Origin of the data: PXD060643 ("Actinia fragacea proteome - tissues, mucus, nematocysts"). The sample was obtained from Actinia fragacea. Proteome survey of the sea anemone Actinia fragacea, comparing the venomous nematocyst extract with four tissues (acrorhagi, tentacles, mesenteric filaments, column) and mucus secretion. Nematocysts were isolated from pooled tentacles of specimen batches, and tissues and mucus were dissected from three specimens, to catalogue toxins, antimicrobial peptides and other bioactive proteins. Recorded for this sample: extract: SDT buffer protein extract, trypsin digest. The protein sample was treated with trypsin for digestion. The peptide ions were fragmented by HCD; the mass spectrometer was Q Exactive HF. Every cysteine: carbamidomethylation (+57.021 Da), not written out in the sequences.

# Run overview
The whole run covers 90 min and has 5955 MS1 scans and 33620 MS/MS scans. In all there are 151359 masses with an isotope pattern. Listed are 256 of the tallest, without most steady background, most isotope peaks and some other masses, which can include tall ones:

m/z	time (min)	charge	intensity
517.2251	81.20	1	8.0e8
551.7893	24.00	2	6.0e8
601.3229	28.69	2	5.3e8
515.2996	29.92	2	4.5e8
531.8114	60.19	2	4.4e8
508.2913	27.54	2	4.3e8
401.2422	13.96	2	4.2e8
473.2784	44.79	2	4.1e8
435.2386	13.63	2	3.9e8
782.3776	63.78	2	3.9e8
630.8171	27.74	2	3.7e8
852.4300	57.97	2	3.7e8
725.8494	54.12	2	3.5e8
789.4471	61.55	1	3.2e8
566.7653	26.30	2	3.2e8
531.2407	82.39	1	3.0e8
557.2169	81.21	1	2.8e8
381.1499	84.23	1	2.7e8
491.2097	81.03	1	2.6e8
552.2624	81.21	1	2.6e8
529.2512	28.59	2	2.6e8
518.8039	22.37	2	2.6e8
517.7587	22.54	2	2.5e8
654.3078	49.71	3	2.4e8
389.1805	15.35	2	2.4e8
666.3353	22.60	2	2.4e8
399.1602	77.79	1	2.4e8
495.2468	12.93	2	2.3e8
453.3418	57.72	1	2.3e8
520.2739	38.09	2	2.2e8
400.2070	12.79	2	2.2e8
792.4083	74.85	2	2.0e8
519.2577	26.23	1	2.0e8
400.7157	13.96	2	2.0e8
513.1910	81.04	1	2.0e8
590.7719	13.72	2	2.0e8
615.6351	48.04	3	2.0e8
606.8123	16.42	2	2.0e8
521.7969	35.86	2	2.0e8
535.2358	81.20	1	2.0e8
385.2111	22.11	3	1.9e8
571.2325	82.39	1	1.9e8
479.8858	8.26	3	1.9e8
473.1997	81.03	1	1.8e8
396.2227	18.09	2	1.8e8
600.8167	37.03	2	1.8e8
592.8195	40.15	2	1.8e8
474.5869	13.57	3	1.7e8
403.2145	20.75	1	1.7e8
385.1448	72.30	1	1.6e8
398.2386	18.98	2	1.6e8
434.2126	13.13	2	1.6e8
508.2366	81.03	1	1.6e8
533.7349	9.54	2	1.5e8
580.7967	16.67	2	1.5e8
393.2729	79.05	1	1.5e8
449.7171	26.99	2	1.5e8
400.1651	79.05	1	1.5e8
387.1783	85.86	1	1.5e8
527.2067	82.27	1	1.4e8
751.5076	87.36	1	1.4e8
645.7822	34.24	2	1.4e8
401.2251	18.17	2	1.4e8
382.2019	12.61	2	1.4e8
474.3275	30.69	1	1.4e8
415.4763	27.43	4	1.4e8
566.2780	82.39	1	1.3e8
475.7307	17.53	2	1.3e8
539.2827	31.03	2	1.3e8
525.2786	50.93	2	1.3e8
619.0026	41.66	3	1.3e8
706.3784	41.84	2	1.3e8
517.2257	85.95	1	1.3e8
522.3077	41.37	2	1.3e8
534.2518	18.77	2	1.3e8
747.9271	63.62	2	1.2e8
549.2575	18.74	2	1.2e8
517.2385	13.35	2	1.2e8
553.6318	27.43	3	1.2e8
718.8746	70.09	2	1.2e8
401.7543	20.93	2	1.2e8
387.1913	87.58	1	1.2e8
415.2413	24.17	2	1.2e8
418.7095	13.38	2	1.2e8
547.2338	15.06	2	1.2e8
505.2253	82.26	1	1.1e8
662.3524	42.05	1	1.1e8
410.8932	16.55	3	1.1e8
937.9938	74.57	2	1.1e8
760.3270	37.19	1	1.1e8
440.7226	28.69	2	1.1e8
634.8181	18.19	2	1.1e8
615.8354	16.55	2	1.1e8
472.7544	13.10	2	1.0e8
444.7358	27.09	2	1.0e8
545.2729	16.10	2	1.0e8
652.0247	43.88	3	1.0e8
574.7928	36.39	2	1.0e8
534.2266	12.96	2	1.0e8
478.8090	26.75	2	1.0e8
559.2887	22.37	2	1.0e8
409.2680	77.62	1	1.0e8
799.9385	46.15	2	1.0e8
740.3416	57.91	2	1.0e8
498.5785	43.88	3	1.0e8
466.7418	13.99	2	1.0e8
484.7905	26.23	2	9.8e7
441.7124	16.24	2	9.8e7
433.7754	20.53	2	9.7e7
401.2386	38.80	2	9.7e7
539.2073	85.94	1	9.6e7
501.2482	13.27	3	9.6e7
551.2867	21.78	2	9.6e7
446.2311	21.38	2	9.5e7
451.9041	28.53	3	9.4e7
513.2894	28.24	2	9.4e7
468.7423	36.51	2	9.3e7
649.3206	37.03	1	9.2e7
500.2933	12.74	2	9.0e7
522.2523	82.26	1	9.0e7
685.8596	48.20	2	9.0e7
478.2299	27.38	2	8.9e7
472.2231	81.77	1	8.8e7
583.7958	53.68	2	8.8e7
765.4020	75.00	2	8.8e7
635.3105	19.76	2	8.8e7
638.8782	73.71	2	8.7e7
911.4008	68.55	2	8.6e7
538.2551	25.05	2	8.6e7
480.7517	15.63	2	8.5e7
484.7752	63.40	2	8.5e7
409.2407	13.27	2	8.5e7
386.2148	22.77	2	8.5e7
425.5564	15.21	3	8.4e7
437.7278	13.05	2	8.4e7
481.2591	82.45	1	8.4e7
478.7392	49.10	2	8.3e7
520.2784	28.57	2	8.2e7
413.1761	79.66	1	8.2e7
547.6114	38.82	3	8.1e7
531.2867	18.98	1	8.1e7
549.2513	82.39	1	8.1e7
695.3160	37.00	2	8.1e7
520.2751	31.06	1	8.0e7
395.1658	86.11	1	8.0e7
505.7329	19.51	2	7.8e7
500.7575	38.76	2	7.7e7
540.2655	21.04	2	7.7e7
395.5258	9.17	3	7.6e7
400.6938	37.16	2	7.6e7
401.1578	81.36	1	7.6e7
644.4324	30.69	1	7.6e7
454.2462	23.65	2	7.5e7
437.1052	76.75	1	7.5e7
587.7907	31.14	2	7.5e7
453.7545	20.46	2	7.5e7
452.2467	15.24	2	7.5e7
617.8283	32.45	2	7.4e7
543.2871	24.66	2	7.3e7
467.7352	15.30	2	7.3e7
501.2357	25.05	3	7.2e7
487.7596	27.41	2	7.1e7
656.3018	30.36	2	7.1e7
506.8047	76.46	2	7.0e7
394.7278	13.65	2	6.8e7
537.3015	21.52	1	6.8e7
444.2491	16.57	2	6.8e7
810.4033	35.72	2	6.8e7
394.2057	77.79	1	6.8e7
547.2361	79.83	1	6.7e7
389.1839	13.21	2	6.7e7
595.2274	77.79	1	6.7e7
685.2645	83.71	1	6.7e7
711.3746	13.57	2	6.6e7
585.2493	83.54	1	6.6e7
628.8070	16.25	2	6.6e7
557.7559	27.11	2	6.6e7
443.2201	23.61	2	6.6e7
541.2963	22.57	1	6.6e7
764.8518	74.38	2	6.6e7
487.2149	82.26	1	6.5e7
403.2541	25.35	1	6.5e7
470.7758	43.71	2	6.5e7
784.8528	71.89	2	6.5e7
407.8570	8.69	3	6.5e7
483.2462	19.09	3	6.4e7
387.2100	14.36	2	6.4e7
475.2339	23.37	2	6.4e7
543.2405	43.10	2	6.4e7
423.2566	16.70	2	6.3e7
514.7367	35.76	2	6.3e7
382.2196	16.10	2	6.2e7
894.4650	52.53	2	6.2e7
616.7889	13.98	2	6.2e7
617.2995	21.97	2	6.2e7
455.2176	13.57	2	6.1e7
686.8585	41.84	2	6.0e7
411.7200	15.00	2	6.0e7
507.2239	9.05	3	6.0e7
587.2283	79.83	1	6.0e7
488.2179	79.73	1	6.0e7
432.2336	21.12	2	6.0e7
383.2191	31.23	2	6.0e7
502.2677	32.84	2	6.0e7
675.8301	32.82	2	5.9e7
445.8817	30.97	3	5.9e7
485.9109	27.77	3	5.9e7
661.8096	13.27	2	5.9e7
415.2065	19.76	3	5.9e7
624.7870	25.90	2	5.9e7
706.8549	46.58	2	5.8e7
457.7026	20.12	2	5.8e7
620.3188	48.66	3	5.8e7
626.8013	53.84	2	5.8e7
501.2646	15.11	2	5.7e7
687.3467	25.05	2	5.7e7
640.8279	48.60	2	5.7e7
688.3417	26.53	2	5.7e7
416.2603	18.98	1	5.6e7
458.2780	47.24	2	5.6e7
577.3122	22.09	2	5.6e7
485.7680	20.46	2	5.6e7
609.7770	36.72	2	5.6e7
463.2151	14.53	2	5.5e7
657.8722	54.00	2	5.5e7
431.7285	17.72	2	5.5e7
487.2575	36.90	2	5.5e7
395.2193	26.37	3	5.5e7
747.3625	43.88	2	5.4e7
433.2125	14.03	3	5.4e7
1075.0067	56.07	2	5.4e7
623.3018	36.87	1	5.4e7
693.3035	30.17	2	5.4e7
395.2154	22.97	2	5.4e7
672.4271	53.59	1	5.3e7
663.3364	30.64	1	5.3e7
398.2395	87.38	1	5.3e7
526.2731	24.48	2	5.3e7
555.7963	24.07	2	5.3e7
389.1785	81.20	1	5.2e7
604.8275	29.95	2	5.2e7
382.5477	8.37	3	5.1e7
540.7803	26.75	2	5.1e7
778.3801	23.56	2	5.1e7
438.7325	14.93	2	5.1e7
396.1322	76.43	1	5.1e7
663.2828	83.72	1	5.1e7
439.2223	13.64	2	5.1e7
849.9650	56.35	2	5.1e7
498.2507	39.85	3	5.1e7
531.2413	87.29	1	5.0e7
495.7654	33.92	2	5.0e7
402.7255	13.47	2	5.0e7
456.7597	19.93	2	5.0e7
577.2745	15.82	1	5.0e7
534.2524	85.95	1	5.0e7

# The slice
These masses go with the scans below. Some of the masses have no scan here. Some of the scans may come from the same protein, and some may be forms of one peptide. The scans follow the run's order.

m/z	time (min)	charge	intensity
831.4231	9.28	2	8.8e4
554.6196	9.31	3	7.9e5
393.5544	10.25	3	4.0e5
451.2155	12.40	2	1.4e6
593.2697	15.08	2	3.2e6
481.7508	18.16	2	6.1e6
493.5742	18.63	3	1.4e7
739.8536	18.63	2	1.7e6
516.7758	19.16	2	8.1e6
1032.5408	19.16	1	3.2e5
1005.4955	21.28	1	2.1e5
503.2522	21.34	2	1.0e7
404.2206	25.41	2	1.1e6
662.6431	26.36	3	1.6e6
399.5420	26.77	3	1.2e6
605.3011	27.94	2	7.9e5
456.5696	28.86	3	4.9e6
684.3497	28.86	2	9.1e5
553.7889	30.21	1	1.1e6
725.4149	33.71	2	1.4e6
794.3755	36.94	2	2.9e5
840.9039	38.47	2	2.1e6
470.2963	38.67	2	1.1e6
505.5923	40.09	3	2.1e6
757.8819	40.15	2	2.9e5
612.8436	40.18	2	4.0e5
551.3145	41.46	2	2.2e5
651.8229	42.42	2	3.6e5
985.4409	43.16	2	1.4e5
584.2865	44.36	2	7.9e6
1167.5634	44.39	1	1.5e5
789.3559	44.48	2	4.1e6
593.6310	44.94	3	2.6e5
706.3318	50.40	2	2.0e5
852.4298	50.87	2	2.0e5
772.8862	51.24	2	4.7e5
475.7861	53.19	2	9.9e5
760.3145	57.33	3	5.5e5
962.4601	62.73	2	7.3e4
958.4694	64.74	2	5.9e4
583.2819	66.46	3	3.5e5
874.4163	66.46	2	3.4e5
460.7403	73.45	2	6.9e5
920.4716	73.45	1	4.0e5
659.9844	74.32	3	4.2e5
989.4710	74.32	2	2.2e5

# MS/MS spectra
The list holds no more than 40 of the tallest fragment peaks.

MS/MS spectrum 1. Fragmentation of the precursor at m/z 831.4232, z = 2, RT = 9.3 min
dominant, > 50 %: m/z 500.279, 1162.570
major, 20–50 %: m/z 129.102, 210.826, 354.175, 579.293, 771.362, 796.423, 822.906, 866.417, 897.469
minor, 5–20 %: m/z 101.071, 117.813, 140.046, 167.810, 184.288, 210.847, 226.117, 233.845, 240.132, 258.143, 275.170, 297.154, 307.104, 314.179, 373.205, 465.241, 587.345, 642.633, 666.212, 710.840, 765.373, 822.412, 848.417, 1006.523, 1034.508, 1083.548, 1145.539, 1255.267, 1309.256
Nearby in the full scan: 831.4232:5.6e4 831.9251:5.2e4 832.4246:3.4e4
Call: KGQHQWTPAQPQQK (99%)
From: Phosphatidylinositol-binding clathrin assembly protein LAP-like (LOC116291322, A0A6P8HNZ9, Actinia tenebrosa)
Explained peaks: 275.17 y2 | 500.28 y4 | 796.42 y7 | 897.47 y8 | 1083.55 y9 | 314.18 b3 | 579.29 b5 | 765.37 b6 | 866.42 b7 | 1034.51 b9 | 1162.57 b10 | 129.10 y1-H2O | 258.14 y2-NH3 | 297.15 b3-NH3 | 848.42 b7-H2O | 1145.54 b10-NH3 | 822.41 precursor-H2O++ | 822.91 precursor-NH3++ | 226.12 int(QP) | 354.18 int(QPQ) | 101.07 Imm-Q

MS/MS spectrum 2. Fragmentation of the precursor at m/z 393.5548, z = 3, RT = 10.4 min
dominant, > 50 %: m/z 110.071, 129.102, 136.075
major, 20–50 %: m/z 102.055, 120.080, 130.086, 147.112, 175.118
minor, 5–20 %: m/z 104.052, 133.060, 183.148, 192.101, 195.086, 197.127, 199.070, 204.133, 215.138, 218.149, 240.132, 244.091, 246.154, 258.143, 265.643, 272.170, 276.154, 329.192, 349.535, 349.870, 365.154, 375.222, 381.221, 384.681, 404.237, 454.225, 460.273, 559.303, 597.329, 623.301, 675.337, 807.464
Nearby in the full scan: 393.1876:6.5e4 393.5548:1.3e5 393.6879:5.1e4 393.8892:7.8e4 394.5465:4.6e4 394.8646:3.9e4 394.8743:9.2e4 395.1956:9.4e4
Call: DQKPLHAIEK (95%)
From: Trichohyalin-like isoform X1 (LOC116302381, A0A6P8IMA5, Actinia tenebrosa)
Explained peaks: 147.11 y1 | 276.15 y2 | 460.27 y4 | 597.33 y5 | 807.46 y7 | 404.24 y7++ | 244.09 b2 | 129.10 y1-H2O | 130.09 y1-NH3 | 258.14 y2-H2O | 102.06 Imm-E | 110.07 Imm-H

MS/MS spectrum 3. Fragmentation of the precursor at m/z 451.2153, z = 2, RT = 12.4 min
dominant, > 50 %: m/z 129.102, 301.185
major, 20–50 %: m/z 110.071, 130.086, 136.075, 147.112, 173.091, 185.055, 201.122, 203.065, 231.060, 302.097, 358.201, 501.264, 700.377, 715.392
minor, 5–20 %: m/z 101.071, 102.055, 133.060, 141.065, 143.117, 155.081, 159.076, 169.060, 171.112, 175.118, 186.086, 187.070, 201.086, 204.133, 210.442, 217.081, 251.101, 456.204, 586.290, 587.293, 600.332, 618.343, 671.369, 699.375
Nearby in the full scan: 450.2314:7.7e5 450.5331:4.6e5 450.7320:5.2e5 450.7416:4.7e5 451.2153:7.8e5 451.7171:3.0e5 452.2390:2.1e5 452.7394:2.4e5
Call: DDAVAEPGK (99%)
From: Uncharacterized protein LOC116304096 (LOC116304096, A0A6P8IR66, Actinia tenebrosa)
Explained peaks: 147.11 y1 | 204.13 y2 | 301.19 y3 | 501.26 y5 | 600.33 y6 | 671.37 y7 | 231.06 b2 | 302.10 b3 | 129.10 y1-H2O | 130.09 y1-NH3 | 203.07 a2 | 102.06 Imm-E

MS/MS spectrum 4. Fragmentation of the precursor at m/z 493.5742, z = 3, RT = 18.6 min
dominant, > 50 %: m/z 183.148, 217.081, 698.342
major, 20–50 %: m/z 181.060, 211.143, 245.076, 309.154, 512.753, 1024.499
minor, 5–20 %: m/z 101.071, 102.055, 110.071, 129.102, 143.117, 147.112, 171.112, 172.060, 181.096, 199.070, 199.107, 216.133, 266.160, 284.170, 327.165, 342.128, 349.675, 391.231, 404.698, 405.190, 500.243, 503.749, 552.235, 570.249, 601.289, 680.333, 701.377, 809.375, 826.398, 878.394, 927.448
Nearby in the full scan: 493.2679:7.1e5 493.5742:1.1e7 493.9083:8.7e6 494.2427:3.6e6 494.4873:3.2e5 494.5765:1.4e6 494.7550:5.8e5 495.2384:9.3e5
Call: DEPLPTQPTSEHK (99%)
From: 40S ribosomal protein S3 (LOC116301252, A0A6P8IHX1, Actinia tenebrosa)
Explained peaks: 147.11 y1 | 284.17 y2 | 500.24 y4 | 601.29 y5 | 698.34 y6 | 349.68 y6++ | 826.40 y7 | 927.45 y8 | 1024.50 y9 | 512.75 y9++ | 245.08 b2 | 342.13 b3 | 129.10 y1-H2O | 266.16 y2-H2O | 680.33 y6-H2O | 809.38 y7-NH3 | 404.70 y7-H2O++ | 405.19 y7-NH3++ | 503.75 y9-H2O++ | 217.08 a2 | 171.11 int(PT-CO) | 181.10 int(PT-H2O) | 183.15 int(PL-CO) | 199.11 int(PT) | 211.14 int(PL) | 309.15 int(PTQ-H2O) | 327.17 int(PTQ) | 552.24 int(PTSEH) | 101.07 Imm-Q | 102.06 Imm-E | 110.07 Imm-H

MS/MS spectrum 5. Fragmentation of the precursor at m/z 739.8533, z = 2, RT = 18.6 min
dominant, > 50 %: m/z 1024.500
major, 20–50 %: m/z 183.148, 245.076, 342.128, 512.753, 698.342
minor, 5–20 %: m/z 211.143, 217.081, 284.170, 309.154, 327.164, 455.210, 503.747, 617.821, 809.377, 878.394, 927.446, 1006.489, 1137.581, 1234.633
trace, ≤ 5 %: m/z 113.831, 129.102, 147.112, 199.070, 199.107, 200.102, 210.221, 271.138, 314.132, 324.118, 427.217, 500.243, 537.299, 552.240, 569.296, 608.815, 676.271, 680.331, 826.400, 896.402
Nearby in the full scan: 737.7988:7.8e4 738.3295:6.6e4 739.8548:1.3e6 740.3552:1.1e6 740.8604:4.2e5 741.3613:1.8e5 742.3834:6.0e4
Same neutral mass as scan 4, at another charge and at about the same time. Shared peaks include scan 4's y1, y2, y4, y6, y7, y8, y9 and y9++.
Call: DEPLPTQPTSEHK (90%)
From: 40S ribosomal protein S3 (LOC116301252, A0A6P8IHX1, Actinia tenebrosa)
Explained peaks: 147.11 y1 | 284.17 y2 | 500.24 y4 | 698.34 y6 | 826.40 y7 | 927.45 y8 | 1024.50 y9 | 512.75 y9++ | 1137.58 y10 | 569.30 y10++ | 1234.63 y11 | 617.82 y11++ | 245.08 b2 | 342.13 b3 | 455.21 b4 | 129.10 y1-H2O | 680.33 y6-H2O | 809.38 y7-NH3 | 1006.49 y9-H2O | 503.75 y9-H2O++ | 608.82 y11-H2O++ | 324.12 b3-H2O | 217.08 a2 | 314.13 a3 | 427.22 a4 | 183.15 int(PL-CO) | 199.11 int(PT) | 211.14 int(PL) | 309.15 int(PTQ-H2O) | 327.16 int(PTQ) | 537.30 int(PLPTQ) | 552.24 int(PTSEH)

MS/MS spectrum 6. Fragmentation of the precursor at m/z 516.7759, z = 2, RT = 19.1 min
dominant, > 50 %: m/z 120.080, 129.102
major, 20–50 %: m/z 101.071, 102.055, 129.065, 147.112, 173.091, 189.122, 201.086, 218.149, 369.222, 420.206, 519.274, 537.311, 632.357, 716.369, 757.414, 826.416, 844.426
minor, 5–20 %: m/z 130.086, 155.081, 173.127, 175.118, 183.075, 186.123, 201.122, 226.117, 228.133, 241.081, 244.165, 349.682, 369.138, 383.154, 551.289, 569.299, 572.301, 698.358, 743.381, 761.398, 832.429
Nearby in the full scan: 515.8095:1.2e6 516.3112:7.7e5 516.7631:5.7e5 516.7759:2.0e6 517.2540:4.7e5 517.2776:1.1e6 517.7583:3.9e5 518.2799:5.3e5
Call: GAFGKPQGTVA (99%)
From: 60S ribosomal protein L10-like (LOC116308881, A0A6P8J675, Actinia tenebrosa)
Explained peaks: 189.12 y2 | 572.30 y6 | 757.41 y8 | 129.07 b2 | 743.38 b8 | 844.43 b9 | 826.42 b9-H2O | 101.07 a2 | 120.08 Imm-F

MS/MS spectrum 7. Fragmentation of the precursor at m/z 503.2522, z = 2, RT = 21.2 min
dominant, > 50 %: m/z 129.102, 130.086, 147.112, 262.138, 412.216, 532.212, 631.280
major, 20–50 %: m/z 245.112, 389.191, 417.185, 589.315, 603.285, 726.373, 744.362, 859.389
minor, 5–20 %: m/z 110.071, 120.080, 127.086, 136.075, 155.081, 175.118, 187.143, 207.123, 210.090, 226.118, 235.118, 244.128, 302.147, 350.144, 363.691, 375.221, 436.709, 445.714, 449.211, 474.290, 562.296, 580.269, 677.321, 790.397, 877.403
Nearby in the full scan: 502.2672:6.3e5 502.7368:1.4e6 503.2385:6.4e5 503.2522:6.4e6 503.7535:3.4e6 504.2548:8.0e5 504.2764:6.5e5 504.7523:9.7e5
Call: [Gln->pyro-Glu]-QAPHDVIDK (99%)
From: Large ribosomal subunit protein uL11 (LOC116308597, A0A6P8J5F6, Actinia tenebrosa)
Explained peaks: 147.11 y1 | 262.14 y2 | 375.22 y3 | 474.29 y4 | 589.32 y5 | 726.37 y6 | 363.69 y6++ | 412.22 y7++ | 417.19 b4 | 532.21 b5 | 631.28 b6 | 744.36 b7 | 859.39 b8 | 129.10 y1-H2O | 130.09 y1-NH3 | 244.13 y2-H2O | 245.11 y2-NH3 | 155.08 a2 | 389.19 a4 | 603.29 a6 | 207.12 int(PH-CO) | 235.12 int(PH) | 350.14 int(PHD) | 449.21 int(PHDV) | 562.30 int(PHDVI) | 677.32 int(PHDVID) | 110.07 Imm-H

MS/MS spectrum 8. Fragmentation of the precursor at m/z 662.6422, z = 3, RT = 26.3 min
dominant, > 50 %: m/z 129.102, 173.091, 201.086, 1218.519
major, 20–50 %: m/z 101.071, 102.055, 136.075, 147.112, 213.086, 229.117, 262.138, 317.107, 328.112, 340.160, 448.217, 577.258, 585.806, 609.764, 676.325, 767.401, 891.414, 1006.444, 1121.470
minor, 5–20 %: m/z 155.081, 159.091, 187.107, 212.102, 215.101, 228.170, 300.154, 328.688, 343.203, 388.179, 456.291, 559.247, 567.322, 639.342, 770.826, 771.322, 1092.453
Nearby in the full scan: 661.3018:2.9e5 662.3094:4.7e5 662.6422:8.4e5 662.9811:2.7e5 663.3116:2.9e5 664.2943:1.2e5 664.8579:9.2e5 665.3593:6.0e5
Call: unassigned

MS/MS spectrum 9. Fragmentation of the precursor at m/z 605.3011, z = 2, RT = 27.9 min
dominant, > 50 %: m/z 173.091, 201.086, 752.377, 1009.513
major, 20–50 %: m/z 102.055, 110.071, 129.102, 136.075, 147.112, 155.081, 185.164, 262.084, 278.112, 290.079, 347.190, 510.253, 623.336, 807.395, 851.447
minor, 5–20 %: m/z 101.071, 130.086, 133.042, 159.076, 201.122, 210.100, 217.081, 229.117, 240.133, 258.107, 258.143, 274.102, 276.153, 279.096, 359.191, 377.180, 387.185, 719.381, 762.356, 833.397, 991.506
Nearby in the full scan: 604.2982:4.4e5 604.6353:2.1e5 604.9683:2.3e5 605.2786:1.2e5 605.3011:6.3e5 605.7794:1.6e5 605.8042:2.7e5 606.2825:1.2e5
Call: AEGTVELYAEK (99%)
From: 40S ribosomal protein S3 (LOC116301252, A0A6P8IHX1, Actinia tenebrosa)
Explained peaks: 147.11 y1 | 276.15 y2 | 347.19 y3 | 510.25 y4 | 623.34 y5 | 752.38 y6 | 851.45 y7 | 1009.51 y9 | 201.09 b2 | 258.11 b3 | 129.10 y1-H2O | 130.09 y1-NH3 | 258.14 y2-H2O | 991.51 y9-H2O | 173.09 a2 | 159.08 int(GT) | 201.12 int(TV) | 229.12 int(VE) | 387.19 int(EGTV) | 102.06 Imm-E | 136.08 Imm-Y

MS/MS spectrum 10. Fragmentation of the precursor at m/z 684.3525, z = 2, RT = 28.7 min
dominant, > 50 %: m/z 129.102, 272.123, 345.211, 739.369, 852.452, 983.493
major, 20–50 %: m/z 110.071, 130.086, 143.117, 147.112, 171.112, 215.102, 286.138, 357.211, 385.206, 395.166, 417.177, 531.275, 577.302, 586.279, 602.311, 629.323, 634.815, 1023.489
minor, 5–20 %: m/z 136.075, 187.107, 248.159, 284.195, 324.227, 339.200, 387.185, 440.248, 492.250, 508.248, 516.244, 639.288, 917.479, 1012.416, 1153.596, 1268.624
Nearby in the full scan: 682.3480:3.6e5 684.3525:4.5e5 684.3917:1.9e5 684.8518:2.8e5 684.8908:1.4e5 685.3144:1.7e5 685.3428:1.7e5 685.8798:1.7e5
Call: VDGLMIHAGEPTK (99%)
From: 40S ribosomal protein S3 (LOC116301252, A0A6P8IHX1, Actinia tenebrosa)
Explained peaks: 147.11 y1 | 248.16 y2 | 345.21 y3 | 531.28 y5 | 602.31 y6 | 739.37 y7 | 852.45 y8 | 983.49 y9 | 492.25 y9++ | 1153.60 y11 | 577.30 y11++ | 1268.62 y12 | 634.82 y12++ | 215.10 b2 | 272.12 b3 | 385.21 b4 | 516.24 b5 | 629.32 b6 | 1023.49 b10 | 129.10 y1-H2O | 130.09 y1-NH3 | 187.11 a2 | 357.21 a4 | 143.12 int(GL-CO) | 171.11 int(GL) | 286.14 int(DGL) | 395.17 int(HAGE) | 417.18 int(DGLM) | 110.07 Imm-H

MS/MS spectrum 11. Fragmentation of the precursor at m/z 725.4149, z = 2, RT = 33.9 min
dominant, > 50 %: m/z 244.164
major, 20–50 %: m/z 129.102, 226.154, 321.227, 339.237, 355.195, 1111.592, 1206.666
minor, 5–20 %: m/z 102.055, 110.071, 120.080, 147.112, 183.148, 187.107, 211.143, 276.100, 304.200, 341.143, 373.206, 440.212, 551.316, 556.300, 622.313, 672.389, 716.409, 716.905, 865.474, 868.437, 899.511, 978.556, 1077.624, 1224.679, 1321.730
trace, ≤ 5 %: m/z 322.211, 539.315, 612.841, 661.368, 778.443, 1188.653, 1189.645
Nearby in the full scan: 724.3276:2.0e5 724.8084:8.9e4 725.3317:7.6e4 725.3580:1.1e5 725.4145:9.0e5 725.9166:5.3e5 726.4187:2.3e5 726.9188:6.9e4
Call: KPLPDQVSIVEPK (99%)
From: 40S ribosomal protein S3 (LOC116301252, A0A6P8IHX1, Actinia tenebrosa)
Explained peaks: 147.11 y1 | 244.16 y2 | 373.21 y3 | 672.39 y6 | 899.51 y8 | 1111.59 y10 | 556.30 y10++ | 1224.68 y11 | 612.84 y11++ | 1321.73 y12 | 661.37 y12++ | 226.15 b2 | 339.24 b3 | 551.32 b5 | 778.44 b7 | 865.47 b8 | 978.56 b9 | 1077.62 b10 | 539.32 b10++ | 1206.67 b11 | 129.10 y1-H2O | 355.20 y3-H2O | 321.23 b3-H2O | 322.21 b3-NH3 | 1188.65 b11-H2O | 1189.65 b11-NH3 | 716.41 precursor-H2O++ | 716.91 precursor-NH3++ | 183.15 int(PL-CO) | 187.11 int(VS) | 211.14 int(PL) | 341.14 int(PDQ) | 440.21 int(PDQV) | 102.06 Imm-E

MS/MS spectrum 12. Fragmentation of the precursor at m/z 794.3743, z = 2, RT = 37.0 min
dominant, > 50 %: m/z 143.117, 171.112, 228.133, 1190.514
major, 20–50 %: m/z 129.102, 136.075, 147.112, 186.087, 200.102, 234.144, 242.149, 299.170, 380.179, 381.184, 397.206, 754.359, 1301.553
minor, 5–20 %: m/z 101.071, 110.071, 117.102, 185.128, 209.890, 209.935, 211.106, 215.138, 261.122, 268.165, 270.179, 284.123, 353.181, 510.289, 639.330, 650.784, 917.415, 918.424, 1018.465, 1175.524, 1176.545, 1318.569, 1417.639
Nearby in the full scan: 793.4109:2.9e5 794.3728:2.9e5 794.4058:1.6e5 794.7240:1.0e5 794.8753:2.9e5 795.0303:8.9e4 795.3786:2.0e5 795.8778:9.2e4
Call: AVVQGDTYDEIYSK (99%)
From: Disks large homolog 1-like isoform X1 (LOC116289964, A0A6P8HAY6, Actinia tenebrosa)
Explained peaks: 147.11 y1 | 234.14 y2 | 397.21 y3 | 510.29 y4 | 639.33 y5 | 754.36 y6 | 917.42 y7 | 1018.47 y8 | 1190.51 y10 | 1318.57 y11 | 1417.64 y12 | 171.11 b2 | 270.18 b3 | 129.10 y1-H2O | 380.18 y3-NH3 | 1301.55 y11-NH3 | 650.78 y11-H2O++ | 143.12 a2 | 186.09 int(QG) | 228.13 int(VQ) | 101.07 Imm-Q | 136.08 Imm-Y | 918.42 y7 isotope

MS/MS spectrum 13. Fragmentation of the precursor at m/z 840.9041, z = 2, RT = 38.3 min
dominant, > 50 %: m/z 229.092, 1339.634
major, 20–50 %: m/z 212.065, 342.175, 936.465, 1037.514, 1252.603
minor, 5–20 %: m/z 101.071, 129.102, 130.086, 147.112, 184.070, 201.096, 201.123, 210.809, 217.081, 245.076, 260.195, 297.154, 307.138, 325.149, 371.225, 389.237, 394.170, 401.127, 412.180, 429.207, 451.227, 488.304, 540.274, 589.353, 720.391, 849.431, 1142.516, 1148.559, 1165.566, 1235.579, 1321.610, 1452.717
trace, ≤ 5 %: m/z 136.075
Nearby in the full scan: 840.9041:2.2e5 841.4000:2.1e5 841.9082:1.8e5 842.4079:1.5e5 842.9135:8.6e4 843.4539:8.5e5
Call: DESSINCANLNTTIK isolated at M+1 (75%)
From: Sodium channel and clathrin linker 1-like (LOC116295563, A0A6P8HSC0, Actinia tenebrosa), if the peptide is right
Explained peaks: 147.11 y1 | 260.20 y2 | 1148.56 y10 | 245.08 b2 | 129.10 y1-H2O | 130.09 y1-NH3 | 401.13 b4-H2O | 217.08 a2

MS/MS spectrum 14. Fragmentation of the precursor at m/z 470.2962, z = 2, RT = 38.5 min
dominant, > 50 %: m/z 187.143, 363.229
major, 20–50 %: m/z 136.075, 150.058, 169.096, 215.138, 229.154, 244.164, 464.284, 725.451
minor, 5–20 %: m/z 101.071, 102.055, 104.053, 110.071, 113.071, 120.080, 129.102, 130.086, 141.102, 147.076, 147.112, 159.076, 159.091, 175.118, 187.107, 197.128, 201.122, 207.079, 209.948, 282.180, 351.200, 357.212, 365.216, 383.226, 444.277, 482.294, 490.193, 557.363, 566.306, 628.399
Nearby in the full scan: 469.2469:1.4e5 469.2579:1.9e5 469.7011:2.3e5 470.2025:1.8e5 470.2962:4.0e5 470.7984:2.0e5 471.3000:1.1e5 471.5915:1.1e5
Call: TIPAITVPK (99%)
From: Phosphatidylinositol-binding clathrin assembly protein LAP-like (LOC116291322, A0A6P8HNZ9, Actinia tenebrosa)
Explained peaks: 147.11 y1 | 244.16 y2 | 444.28 y4 | 557.36 y5 | 628.40 y6 | 725.45 y7 | 363.23 y7++ | 215.14 b2 | 383.23 b4 | 129.10 y1-H2O | 130.09 y1-NH3 | 197.13 b2-H2O | 365.22 b4-H2O | 187.14 a2 | 141.10 int(PA-CO) | 169.10 int(PA) | 201.12 int(TV) | 282.18 int(IPA) | 482.29 int(PAITV)

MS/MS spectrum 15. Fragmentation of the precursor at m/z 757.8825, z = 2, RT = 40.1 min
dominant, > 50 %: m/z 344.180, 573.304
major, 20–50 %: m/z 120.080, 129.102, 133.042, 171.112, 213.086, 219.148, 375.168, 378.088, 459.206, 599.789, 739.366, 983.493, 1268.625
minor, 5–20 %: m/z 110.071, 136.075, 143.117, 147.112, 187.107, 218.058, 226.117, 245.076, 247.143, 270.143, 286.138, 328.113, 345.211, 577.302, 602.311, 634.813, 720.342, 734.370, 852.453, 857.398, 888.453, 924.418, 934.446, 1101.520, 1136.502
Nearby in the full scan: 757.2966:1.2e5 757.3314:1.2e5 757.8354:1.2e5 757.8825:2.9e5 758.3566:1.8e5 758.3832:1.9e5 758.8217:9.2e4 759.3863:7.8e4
Against scan 10, this peptide measures about 147.06 Da heavier. Recurring here: that scan's y3, y6, y7, y8, y9, y11++, y12 and y12++.
Call: FVDGLMIHAGEPTK (99%)
From: 40S ribosomal protein S3 (LOC116301252, A0A6P8IHX1, Actinia tenebrosa)
Explained peaks: 147.11 y1 | 345.21 y3 | 602.31 y6 | 739.37 y7 | 852.45 y8 | 983.49 y9 | 577.30 y11++ | 1268.63 y12 | 634.81 y12++ | 247.14 b2 | 129.10 y1-H2O | 219.15 a2 | 286.14 int(DGL) | 110.07 Imm-H | 120.08 Imm-F

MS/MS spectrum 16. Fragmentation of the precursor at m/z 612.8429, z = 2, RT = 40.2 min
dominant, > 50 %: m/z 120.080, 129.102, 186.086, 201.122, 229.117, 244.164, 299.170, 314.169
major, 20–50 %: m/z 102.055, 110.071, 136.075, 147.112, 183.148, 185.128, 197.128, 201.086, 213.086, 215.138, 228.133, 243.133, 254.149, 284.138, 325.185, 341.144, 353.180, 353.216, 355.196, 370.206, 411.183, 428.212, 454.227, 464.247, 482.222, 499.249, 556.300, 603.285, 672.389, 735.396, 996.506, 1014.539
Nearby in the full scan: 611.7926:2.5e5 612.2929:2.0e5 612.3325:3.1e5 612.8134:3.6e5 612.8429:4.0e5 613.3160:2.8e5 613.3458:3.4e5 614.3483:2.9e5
Compared with scan 11, the neutral mass is about 225.14 Da lighter. The peaks in common include that scan's y1, y2, y6 and y10++.
Call: LPDQVSIVEPK (99%)
From: 40S ribosomal protein S3 (LOC116301252, A0A6P8IHX1, Actinia tenebrosa)
Explained peaks: 147.11 y1 | 244.16 y2 | 672.39 y6 | 1014.54 y9 | 556.30 y10++ | 454.23 b4 | 129.10 y1-H2O | 355.20 y3-H2O | 735.40 b7-H2O | 183.15 a2 | 341.14 int(PDQ) | 102.06 Imm-E

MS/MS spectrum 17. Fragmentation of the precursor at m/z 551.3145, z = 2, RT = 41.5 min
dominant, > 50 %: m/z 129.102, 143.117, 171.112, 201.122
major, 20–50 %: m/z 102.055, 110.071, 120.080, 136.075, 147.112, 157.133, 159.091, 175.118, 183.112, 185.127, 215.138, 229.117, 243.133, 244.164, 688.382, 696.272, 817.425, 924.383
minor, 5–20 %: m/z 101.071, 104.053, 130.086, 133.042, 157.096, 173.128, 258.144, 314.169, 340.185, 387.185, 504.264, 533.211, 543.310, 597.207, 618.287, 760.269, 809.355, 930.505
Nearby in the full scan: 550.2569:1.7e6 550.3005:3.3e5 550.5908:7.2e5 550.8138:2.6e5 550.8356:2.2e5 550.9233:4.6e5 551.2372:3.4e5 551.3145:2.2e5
Call: AVIEALVEEK isolated at M+1 (99%)
From: Outer dynein arm protein 1-like (LOC116302271, A0A6P8IKC0, Actinia tenebrosa)
Explained peaks: 147.11 y1 | 504.26 y4 | 688.38 y6 | 817.43 y7 | 930.51 y8 | 171.11 b2 | 129.10 y1-H2O | 130.09 y1-NH3 | 258.14 y2-H2O | 387.19 y3-H2O | 143.12 a2 | 314.17 int(IEA) | 102.06 Imm-E

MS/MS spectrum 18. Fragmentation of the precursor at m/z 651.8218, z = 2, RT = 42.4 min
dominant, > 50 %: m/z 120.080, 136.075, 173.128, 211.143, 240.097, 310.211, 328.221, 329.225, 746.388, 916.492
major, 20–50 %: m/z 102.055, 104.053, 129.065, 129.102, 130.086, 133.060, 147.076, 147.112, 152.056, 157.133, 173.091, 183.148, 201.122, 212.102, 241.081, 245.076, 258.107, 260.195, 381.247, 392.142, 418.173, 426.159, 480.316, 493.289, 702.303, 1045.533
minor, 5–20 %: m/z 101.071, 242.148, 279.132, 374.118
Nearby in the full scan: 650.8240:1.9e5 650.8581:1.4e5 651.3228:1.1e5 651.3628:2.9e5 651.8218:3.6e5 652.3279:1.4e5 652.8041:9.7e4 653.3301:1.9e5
Call: EQEGLDEELLK (99%)
From: Charged multivesicular body protein 4b-like (LOC116300389, A0A6P8IEC3, Actinia tenebrosa)
Explained peaks: 147.11 y1 | 260.20 y2 | 746.39 y6 | 916.49 y8 | 1045.53 y9 | 258.11 b2 | 129.10 y1-H2O | 130.09 y1-NH3 | 240.10 b2-H2O | 241.08 b2-NH3 | 426.16 b4-H2O | 102.06 a1 | 374.12 int(DEE) | 101.07 Imm-Q

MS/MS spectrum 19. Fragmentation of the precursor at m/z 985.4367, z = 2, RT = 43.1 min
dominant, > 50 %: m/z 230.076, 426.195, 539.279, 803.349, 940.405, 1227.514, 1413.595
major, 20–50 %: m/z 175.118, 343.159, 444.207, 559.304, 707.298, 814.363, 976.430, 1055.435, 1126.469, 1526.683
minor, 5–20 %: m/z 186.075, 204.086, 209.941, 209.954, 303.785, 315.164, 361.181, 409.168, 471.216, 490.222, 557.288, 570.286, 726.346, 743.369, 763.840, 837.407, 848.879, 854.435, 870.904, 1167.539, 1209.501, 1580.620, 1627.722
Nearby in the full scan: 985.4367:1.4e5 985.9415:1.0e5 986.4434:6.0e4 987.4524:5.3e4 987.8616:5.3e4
Call: DNLTLWTADHPSEEADR (90%)
From: 14-3-3-like protein (LOC116304787, A0A6P8IWK4, Actinia tenebrosa)
Explained peaks: 175.12 y1 | 361.18 y3 | 490.22 y4 | 803.35 y7 | 940.41 y8 | 1055.44 y9 | 1126.47 y10 | 1227.51 y11 | 1413.60 y12 | 707.30 y12++ | 1526.68 y13 | 763.84 y13++ | 1627.72 y14 | 814.36 y14++ | 870.90 y15++ | 230.08 b2 | 343.16 b3 | 444.21 b4 | 557.29 b5 | 743.37 b6 | 1167.54 b10 | 1209.50 y11-H2O | 426.20 b4-H2O | 539.28 b5-H2O | 726.35 b6-NH3 | 315.16 a3 | 976.43 precursor-H2O++

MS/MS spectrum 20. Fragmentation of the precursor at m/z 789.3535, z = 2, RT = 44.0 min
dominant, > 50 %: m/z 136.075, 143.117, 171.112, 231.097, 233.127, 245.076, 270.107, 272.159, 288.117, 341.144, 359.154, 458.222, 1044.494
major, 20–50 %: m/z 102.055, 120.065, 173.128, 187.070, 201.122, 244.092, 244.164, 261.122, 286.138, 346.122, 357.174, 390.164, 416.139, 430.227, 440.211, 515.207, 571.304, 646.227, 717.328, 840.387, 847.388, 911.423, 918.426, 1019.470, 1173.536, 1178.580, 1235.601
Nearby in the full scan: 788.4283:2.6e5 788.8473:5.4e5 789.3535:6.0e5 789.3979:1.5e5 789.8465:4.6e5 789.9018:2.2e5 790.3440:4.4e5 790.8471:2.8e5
Call: GETAVLQDVGNEDET isolated at M+1 (90%)
From: 14-3-3-like protein (LOC116304787, A0A6P8IWK4, Actinia tenebrosa)
Explained peaks: 120.07 y1 | 187.07 b2 | 288.12 b3 | 359.15 b4 | 458.22 b5 | 571.30 b6 | 102.06 y1-H2O | 231.10 y2-H2O | 346.12 y3-H2O | 646.23 y6-H2O | 270.11 b3-H2O | 341.14 b4-H2O | 440.21 b5-H2O | 430.23 a5 | 272.16 int(TAV) | 357.17 int(LQD) | 416.14 int(GNED)

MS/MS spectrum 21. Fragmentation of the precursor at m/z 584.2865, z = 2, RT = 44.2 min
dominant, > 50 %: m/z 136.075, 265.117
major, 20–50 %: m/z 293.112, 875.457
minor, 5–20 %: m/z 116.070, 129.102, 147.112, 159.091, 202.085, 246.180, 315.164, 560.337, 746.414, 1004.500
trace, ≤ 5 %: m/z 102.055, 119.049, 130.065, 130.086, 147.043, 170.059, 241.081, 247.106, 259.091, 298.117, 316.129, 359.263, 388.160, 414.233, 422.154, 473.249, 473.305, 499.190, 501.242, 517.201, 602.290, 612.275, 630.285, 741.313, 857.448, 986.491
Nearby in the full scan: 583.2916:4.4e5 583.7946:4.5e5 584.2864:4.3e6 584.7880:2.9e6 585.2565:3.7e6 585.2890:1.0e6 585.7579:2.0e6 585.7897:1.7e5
Call: YEEWSNLVK (99%)
From: Uncharacterized protein LOC116304096 (LOC116304096, A0A6P8IR66, Actinia tenebrosa)
Explained peaks: 147.11 y1 | 246.18 y2 | 359.26 y3 | 473.31 y4 | 560.34 y5 | 746.41 y6 | 875.46 y7 | 1004.50 y8 | 293.11 b2 | 422.15 b3 | 129.10 y1-H2O | 130.09 y1-NH3 | 857.45 y7-H2O | 986.49 y8-H2O | 265.12 a2 | 241.08 int(EE-H2O) | 259.09 int(EE) | 298.12 int(EW-H2O) | 315.16 int(SNL) | 316.13 int(EW) | 388.16 int(WSN) | 414.23 int(SNLV) | 501.24 int(WSNL) | 517.20 int(EWSN) | 102.06 Imm-E | 136.08 Imm-Y | 159.09 Imm-W

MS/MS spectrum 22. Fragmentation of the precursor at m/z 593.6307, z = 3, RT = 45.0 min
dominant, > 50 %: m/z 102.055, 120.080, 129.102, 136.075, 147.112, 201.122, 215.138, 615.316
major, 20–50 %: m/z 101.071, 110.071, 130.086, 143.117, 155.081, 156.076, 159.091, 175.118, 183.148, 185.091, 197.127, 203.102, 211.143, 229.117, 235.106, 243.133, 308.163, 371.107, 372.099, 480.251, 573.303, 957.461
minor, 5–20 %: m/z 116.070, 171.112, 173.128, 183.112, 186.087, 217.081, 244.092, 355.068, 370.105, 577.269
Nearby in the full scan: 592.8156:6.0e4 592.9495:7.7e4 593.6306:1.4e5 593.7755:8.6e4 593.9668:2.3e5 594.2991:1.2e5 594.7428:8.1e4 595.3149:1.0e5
Call: TVPLTSASLRDTMGSDK (25%); PQQPSDPFGPIPGSQAR (15%)
The evidence is split between these peptides.
Explained peaks, taking the likeliest candidate: 147.11 y1 | 201.12 b2 | 129.10 y1-H2O | 130.09 y1-NH3 | 183.11 b2-H2O | 173.13 a2

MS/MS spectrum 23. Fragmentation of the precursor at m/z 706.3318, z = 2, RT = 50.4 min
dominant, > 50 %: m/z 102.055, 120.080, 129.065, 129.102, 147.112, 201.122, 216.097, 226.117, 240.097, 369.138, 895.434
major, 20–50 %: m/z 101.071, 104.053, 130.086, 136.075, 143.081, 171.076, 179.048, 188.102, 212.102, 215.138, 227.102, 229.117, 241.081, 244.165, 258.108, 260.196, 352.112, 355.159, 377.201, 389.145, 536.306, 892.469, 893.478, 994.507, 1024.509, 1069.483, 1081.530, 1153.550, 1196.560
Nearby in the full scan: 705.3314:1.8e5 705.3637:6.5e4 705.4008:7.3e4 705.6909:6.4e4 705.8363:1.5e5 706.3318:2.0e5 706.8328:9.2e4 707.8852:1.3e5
Call: NTDSVEEFLTEK (99%)
From: Selenoprotein F (LOC116294545, A0A6P8HZC9, Actinia tenebrosa)
Explained peaks: 147.11 y1 | 377.20 y3 | 895.43 y7 | 994.51 y8 | 1081.53 y9 | 1196.56 y10 | 216.10 b2 | 129.10 y1-H2O | 130.09 y1-NH3 | 188.10 a2 | 102.06 Imm-E | 120.08 Imm-F

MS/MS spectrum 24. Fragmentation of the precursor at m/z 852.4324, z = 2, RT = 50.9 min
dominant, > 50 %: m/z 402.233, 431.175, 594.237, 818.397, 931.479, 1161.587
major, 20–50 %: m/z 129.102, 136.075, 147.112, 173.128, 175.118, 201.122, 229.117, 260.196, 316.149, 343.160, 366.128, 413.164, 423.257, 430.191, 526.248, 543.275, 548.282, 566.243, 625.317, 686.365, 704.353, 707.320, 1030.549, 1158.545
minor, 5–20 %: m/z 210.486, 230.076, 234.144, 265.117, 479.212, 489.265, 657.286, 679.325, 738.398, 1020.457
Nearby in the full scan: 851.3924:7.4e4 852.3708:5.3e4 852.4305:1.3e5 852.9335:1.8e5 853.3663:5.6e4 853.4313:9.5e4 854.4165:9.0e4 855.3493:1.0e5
Call: SLDNLMVINGGTSPASK (99%)
From: Phosphatidylinositol-binding clathrin assembly protein LAP-like (LOC116291322, A0A6P8HNZ9, Actinia tenebrosa)
Explained peaks: 147.11 y1 | 234.14 y2 | 402.23 y4 | 489.27 y5 | 704.35 y8 | 818.40 y9 | 931.48 y10 | 1030.55 y11 | 1161.59 y12 | 201.12 b2 | 316.15 b3 | 430.19 b4 | 543.28 b5 | 129.10 y1-H2O | 413.16 b4-NH3 | 526.25 b5-NH3 | 657.29 b6-NH3 | 173.13 a2 | 229.12 int(LD) | 230.08 int(DN) | 343.16 int(LDN)

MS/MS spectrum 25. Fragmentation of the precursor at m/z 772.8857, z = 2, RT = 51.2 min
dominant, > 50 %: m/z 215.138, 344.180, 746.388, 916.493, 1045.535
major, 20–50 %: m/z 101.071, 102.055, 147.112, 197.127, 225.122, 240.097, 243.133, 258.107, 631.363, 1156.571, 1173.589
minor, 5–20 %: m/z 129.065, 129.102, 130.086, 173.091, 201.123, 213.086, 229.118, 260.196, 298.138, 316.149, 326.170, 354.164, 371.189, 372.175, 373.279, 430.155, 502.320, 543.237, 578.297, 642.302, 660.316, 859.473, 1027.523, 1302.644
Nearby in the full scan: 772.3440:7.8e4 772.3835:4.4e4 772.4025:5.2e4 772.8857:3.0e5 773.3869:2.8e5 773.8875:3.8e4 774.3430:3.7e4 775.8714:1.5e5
Against scan 18, this peptide measures about 242.13 Da heavier. The peaks in common include scan 18's y1, y2, y6, y8 and y9.
Call: ELEQEGLDEELLK (99%)
From: Charged multivesicular body protein 4b-like (LOC116300389, A0A6P8IEC3, Actinia tenebrosa)
Explained peaks: 147.11 y1 | 260.20 y2 | 373.28 y3 | 502.32 y4 | 631.36 y5 | 746.39 y6 | 859.47 y7 | 916.49 y8 | 1045.54 y9 | 1173.59 y10 | 1302.64 y11 | 243.13 b2 | 372.18 b3 | 129.10 y1-H2O | 130.09 y1-NH3 | 1027.52 y9-H2O | 1156.57 y10-NH3 | 578.30 y10-H2O++ | 225.12 b2-H2O | 354.16 b3-H2O | 102.06 a1 | 215.14 a2 | 344.18 a3 | 201.12 int(LD-CO) | 229.12 int(LD) | 240.10 int(EQ-H2O) | 258.11 int(EQ) | 371.19 int(LEQ) | 101.07 Imm-Q

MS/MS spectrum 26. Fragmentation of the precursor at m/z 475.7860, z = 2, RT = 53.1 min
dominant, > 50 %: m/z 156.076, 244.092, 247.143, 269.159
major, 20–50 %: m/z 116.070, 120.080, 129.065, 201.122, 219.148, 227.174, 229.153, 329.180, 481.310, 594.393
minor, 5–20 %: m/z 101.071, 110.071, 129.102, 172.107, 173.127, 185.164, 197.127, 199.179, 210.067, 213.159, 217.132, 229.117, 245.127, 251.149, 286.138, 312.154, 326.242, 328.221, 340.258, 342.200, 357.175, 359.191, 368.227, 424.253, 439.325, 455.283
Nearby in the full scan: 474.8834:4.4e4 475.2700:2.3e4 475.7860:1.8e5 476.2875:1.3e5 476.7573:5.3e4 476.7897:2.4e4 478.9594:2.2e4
Call: AGDLILVIH (99%)
From: Uncharacterized protein LOC116304096 (LOC116304096, A0A6P8IR66, Actinia tenebrosa)
Explained peaks: 156.08 y1 | 269.16 y2 | 368.23 y3 | 481.31 y4 | 594.39 y5 | 129.07 b2 | 244.09 b3 | 357.18 b4 | 251.15 y2-H2O | 101.07 a2 | 329.18 a4 | 185.16 int(LV-CO) | 199.18 int(LI-CO) | 201.12 int(DL-CO) | 213.16 int(LV) | 227.17 int(LI) | 229.12 int(DL) | 286.14 int(GDL) | 326.24 int(ILV) | 340.26 int(LIL) | 342.20 int(DLI) | 439.33 int(LILV) | 455.28 int(DLIL) | 110.07 Imm-H

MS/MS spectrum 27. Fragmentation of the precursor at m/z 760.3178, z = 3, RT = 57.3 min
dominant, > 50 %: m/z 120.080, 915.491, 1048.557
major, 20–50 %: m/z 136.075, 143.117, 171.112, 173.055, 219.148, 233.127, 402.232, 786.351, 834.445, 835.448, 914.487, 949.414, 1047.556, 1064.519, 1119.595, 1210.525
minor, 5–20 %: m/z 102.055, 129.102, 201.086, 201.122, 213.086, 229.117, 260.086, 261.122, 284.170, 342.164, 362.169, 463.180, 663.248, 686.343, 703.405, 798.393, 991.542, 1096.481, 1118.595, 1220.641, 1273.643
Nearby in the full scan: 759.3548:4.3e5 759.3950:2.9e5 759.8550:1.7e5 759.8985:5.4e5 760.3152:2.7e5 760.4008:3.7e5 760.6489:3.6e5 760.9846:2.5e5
Call: DGSPYSDEAFNFYCDNLHK (90%)
From: Uncharacterized protein LOC116304096 (LOC116304096, A0A6P8IR66, Actinia tenebrosa)
Explained peaks: 284.17 y2 | 786.35 y6 | 949.41 y7 | 1096.48 y8 | 1210.53 y9 | 173.06 b2 | 260.09 b3 | 129.10 y1-H2O | 463.18 int(PYSD) | 102.06 Imm-E | 120.08 Imm-F | 136.08 Imm-Y

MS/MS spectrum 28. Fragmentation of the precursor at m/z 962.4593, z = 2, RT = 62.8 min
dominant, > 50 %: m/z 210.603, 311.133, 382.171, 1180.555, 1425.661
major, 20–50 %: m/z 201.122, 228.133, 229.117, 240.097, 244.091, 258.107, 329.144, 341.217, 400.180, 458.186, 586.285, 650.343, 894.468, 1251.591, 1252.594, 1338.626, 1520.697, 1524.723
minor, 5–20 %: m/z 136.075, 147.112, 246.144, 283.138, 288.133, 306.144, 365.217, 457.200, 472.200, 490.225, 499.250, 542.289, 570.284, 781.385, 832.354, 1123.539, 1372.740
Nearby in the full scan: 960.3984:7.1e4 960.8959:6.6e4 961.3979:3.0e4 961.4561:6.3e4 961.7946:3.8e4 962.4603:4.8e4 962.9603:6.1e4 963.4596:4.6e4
Call: EQAAVSSAGGGDLMGDLFAK (99%)
From: WASH complex subunit 1-like (LOC116288382, A0A6P8H3S6, Actinia tenebrosa)
Explained peaks: 147.11 y1 | 365.22 y3 | 650.34 y6 | 781.39 y7 | 894.47 y8 | 1123.54 y11 | 1180.56 y12 | 1251.59 y13 | 1338.63 y14 | 1425.66 y15 | 1524.72 y16 | 258.11 b2 | 329.14 b3 | 400.18 b4 | 499.25 b5 | 586.29 b6 | 201.12 y2-NH3 | 240.10 b2-H2O | 311.13 b3-H2O | 382.17 b4-H2O | 229.12 int(DL) | 1252.59 y13 isotope

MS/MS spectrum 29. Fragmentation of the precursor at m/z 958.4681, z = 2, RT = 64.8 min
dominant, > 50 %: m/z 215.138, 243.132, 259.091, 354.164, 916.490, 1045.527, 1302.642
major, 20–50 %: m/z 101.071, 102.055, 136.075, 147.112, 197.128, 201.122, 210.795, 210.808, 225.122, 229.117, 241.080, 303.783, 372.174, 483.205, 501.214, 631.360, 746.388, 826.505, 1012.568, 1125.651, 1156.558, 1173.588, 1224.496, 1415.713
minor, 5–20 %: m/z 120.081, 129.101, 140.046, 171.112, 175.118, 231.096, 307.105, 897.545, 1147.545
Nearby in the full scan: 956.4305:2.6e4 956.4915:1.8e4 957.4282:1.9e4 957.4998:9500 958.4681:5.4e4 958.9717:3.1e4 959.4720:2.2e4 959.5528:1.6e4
Relative to scan 25, this peptide measures about 371.16 Da heavier. Shared peaks include that scan's b3, y1, y5, y6, y8, y9, y10 and y11.
Call: ELEELEQEGLDEELLK (99%)
From: Charged multivesicular body protein 4b-like (LOC116300389, A0A6P8IEC3, Actinia tenebrosa)
Explained peaks: 147.11 y1 | 631.36 y5 | 746.39 y6 | 916.49 y8 | 1045.53 y9 | 1173.59 y10 | 1302.64 y11 | 1415.71 y12 | 243.13 b2 | 372.17 b3 | 501.21 b4 | 129.10 y1-H2O | 1156.56 y10-NH3 | 225.12 b2-H2O | 354.16 b3-H2O | 483.21 b4-H2O | 102.06 a1 | 215.14 a2 | 171.11 int(GL) | 201.12 int(LD-CO) | 229.12 int(LD) | 231.10 int(EE-CO) | 241.08 int(EE-H2O) | 259.09 int(EE) | 101.07 Imm-Q

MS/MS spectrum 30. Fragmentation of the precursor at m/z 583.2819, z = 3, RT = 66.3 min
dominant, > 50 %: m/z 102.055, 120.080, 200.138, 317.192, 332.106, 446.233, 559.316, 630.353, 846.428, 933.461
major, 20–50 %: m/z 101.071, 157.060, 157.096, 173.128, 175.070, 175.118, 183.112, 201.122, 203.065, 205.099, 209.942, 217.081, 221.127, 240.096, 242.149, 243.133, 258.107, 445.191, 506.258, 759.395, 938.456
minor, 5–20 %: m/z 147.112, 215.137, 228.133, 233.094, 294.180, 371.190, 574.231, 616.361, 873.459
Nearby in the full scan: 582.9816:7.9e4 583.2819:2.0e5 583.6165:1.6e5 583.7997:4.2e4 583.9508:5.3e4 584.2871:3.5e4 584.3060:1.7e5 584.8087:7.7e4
Call: SDELEQLSSEALEAAR (99%)
From: 60S ribosomal protein L10-like (LOC116308881, A0A6P8J675, Actinia tenebrosa)
Explained peaks: 175.12 y1 | 317.19 y3 | 446.23 y4 | 559.32 y5 | 630.35 y6 | 759.40 y7 | 846.43 y8 | 933.46 y9 | 203.07 b2 | 332.11 b3 | 445.19 b4 | 574.23 b5 | 175.07 a2 | 173.13 int(LS-CO) | 183.11 int(LS-H2O) | 201.12 int(LS) | 215.14 int(EL-CO) | 217.08 int(SE) | 240.10 int(EQ-H2O) | 242.15 int(QL) | 243.13 int(EL) | 258.11 int(EQ) | 371.19 int(LEQ) | 101.07 Imm-Q | 102.06 Imm-E

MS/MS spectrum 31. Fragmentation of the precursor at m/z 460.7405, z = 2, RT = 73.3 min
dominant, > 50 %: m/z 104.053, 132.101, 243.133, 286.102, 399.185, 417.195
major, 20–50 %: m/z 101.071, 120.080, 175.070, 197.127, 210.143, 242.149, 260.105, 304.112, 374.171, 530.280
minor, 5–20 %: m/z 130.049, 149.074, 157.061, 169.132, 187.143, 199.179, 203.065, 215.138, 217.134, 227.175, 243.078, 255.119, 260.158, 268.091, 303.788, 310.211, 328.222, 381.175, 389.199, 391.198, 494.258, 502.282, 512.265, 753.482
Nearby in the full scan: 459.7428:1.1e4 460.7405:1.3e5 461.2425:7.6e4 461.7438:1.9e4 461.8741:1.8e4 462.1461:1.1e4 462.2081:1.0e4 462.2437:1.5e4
Call: DSTLIMQL (99%)
From: 14-3-3-like protein (LOC116304787, A0A6P8IWK4, Actinia tenebrosa)
Explained peaks: 132.10 y1 | 260.16 y2 | 391.20 y3 | 203.07 b2 | 304.11 b3 | 417.20 b4 | 530.28 b5 | 242.15 y2-H2O | 243.13 y2-NH3 | 374.17 y3-NH3 | 286.10 b3-H2O | 399.19 b4-H2O | 512.27 b5-H2O | 175.07 a2 | 389.20 a4 | 502.28 a5 | 187.14 int(TL-CO) | 197.13 int(TL-H2O) | 199.18 int(LI-CO) | 215.14 int(TL) | 227.18 int(LI) | 260.11 int(MQ) | 310.21 int(TLI-H2O) | 328.22 int(TLI) | 101.07 Imm-Q | 104.05 Imm-M

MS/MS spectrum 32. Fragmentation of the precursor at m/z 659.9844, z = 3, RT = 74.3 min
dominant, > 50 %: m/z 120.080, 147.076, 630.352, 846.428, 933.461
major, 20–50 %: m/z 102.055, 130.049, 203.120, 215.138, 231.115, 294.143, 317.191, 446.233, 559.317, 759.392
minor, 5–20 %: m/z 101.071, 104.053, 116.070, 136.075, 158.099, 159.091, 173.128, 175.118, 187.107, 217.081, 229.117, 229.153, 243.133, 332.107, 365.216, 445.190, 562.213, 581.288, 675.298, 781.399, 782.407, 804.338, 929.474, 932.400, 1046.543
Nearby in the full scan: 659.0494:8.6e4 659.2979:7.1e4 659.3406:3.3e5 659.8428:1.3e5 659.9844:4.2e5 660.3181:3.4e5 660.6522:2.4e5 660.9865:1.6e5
Compared with scan 30, this peptide measures about 230.11 Da heavier. Shared peaks include scan 30's y1, y3, y4, y5, y6, y7, y8 and y9. Moved by the same mass: scan 30's b3 to 562.21 (b5 here), b4 to 675.30 (b6 here), b5 to 804.34 (b7 here).
Call: MVSDELEQLSSEALEAAR (99%)
From: 60S ribosomal protein L10-like (LOC116308881, A0A6P8J675, Actinia tenebrosa)
Explained peaks: 175.12 y1 | 317.19 y3 | 446.23 y4 | 559.32 y5 | 630.35 y6 | 759.39 y7 | 846.43 y8 | 933.46 y9 | 1046.54 y10 | 231.12 b2 | 562.21 b5 | 675.30 b6 | 804.34 b7 | 932.40 b8 | 203.12 a2 | 187.11 int(VS) | 215.14 int(EL-CO) | 217.08 int(SE) | 243.13 int(EL) | 332.11 int(SDE) | 445.19 int(SDEL) | 101.07 Imm-Q | 102.06 Imm-E | 104.05 Imm-M

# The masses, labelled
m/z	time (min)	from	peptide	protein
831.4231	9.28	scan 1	KGQHQWTPAQPQQK	Phosphatidylinositol-binding clathrin assembly protein LAP-like (A0A6P8HNZ9)
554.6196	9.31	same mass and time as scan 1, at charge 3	KGQHQWTPAQPQQK	Phosphatidylinositol-binding clathrin assembly protein LAP-like (A0A6P8HNZ9)
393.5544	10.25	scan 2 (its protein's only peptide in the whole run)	DQKPLHAIEK	Trichohyalin-like isoform X1 (A0A6P8IMA5) (rests on one peptide)
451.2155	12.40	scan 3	DDAVAEPGK	Uncharacterized protein LOC116304096 (A0A6P8IR66)
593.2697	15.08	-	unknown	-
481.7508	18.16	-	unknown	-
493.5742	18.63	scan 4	DEPLPTQPTSEHK	40S ribosomal protein S3 (A0A6P8IHX1)
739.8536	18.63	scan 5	DEPLPTQPTSEHK	40S ribosomal protein S3 (A0A6P8IHX1)
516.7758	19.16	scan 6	GAFGKPQGTVA	60S ribosomal protein L10-like (A0A6P8J675)
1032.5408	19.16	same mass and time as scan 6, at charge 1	GAFGKPQGTVA	60S ribosomal protein L10-like (A0A6P8J675)
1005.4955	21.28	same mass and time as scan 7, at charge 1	[Gln->pyro-Glu]-QAPHDVIDK	Large ribosomal subunit protein uL11 (A0A6P8J5F6)
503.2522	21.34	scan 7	[Gln->pyro-Glu]-QAPHDVIDK	Large ribosomal subunit protein uL11 (A0A6P8J5F6)
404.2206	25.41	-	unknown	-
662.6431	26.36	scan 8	unknown	-
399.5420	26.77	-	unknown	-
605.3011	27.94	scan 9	AEGTVELYAEK	40S ribosomal protein S3 (A0A6P8IHX1)
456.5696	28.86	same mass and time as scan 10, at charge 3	VDGLMIHAGEPTK	40S ribosomal protein S3 (A0A6P8IHX1)
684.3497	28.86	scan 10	VDGLMIHAGEPTK	40S ribosomal protein S3 (A0A6P8IHX1)
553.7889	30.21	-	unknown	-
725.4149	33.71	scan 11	KPLPDQVSIVEPK	40S ribosomal protein S3 (A0A6P8IHX1)
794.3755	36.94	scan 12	AVVQGDTYDEIYSK	Disks large homolog 1-like isoform X1 (A0A6P8HAY6)
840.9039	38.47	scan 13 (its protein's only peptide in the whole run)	DESSINCANLNTTIK isolated at M+1 (uncertain)	Sodium channel and clathrin linker 1-like (A0A6P8HSC0), if the peptide is right (rests on one peptide)
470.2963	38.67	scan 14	TIPAITVPK	Phosphatidylinositol-binding clathrin assembly protein LAP-like (A0A6P8HNZ9)
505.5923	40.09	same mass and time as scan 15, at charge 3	FVDGLMIHAGEPTK	40S ribosomal protein S3 (A0A6P8IHX1)
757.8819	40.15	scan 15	FVDGLMIHAGEPTK	40S ribosomal protein S3 (A0A6P8IHX1)
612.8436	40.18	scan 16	LPDQVSIVEPK	40S ribosomal protein S3 (A0A6P8IHX1)
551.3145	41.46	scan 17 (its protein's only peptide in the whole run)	AVIEALVEEK isolated at M+1	Outer dynein arm protein 1-like (A0A6P8IKC0) (rests on one peptide)
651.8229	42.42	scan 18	EQEGLDEELLK	Charged multivesicular body protein 4b-like (A0A6P8IEC3)
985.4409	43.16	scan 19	DNLTLWTADHPSEEADR	14-3-3-like protein (A0A6P8IWK4)
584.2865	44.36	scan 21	YEEWSNLVK	Uncharacterized protein LOC116304096 (A0A6P8IR66)
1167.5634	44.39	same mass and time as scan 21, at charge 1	YEEWSNLVK	Uncharacterized protein LOC116304096 (A0A6P8IR66)
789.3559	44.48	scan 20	GETAVLQDVGNEDET isolated at M+1	14-3-3-like protein (A0A6P8IWK4)
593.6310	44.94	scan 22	TVPLTSASLRDTMGSDK (only a guess)	-
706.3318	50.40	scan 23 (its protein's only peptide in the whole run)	NTDSVEEFLTEK	Selenoprotein F (A0A6P8HZC9) (rests on one peptide)
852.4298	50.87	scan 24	SLDNLMVINGGTSPASK	Phosphatidylinositol-binding clathrin assembly protein LAP-like (A0A6P8HNZ9)
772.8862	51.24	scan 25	ELEQEGLDEELLK	Charged multivesicular body protein 4b-like (A0A6P8IEC3)
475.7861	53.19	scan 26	AGDLILVIH	Uncharacterized protein LOC116304096 (A0A6P8IR66)
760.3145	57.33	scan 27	DGSPYSDEAFNFYCDNLHK	Uncharacterized protein LOC116304096 (A0A6P8IR66)
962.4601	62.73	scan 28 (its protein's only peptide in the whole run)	EQAAVSSAGGGDLMGDLFAK	WASH complex subunit 1-like (A0A6P8H3S6) (rests on one peptide)
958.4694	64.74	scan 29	ELEELEQEGLDEELLK	Charged multivesicular body protein 4b-like (A0A6P8IEC3)
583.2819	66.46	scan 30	SDELEQLSSEALEAAR	60S ribosomal protein L10-like (A0A6P8J675)
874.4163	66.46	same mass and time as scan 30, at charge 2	SDELEQLSSEALEAAR	60S ribosomal protein L10-like (A0A6P8J675)
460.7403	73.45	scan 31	DSTLIMQL	14-3-3-like protein (A0A6P8IWK4)
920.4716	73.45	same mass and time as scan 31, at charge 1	DSTLIMQL	14-3-3-like protein (A0A6P8IWK4)
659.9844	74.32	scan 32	MVSDELEQLSSEALEAAR	60S ribosomal protein L10-like (A0A6P8J675)
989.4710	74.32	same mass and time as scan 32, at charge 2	MVSDELEQLSSEALEAAR	60S ribosomal protein L10-like (A0A6P8J675)

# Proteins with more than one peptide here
- Scans 1, 14 and 24: 3 peptides of Phosphatidylinositol-binding clathrin assembly protein LAP-like (LOC116291322, A0A6P8HNZ9, Actinia tenebrosa). These scans cover residues 296-304 and 523-553 of its 642 residues.
- Scans 3, 21, 26 and 27: 4 peptides of Uncharacterized protein LOC116304096 (LOC116304096, A0A6P8IR66, Actinia tenebrosa). These scans cover residues 11-38, 57-65 and 158-166 of its 168 residues.
- Scans 4, 5, 9, 10, 11, 15 and 16: 6 peptides of 40S ribosomal protein S3 (LOC116301252, A0A6P8IHX1, Actinia tenebrosa). These scans cover residues 80-90, 152-165 and 202-227 of its 236 residues.
- Scans 6, 30 and 32: 3 peptides of 60S ribosomal protein L10-like (LOC116308881, A0A6P8J675, Actinia tenebrosa). These scans cover residues 52-69 and 117-127 of its 214 residues.
- Scans 18, 25 and 29: 3 peptides of Charged multivesicular body protein 4b-like (LOC116300389, A0A6P8IEC3, Actinia tenebrosa). These scans cover residues 161-176 of its 217 residues.
- Scans 19, 20 and 31: 3 peptides of 14-3-3-like protein (LOC116304787, A0A6P8IWK4, Actinia tenebrosa). These scans cover residues 219-226 and 229-260 of its 260 residues.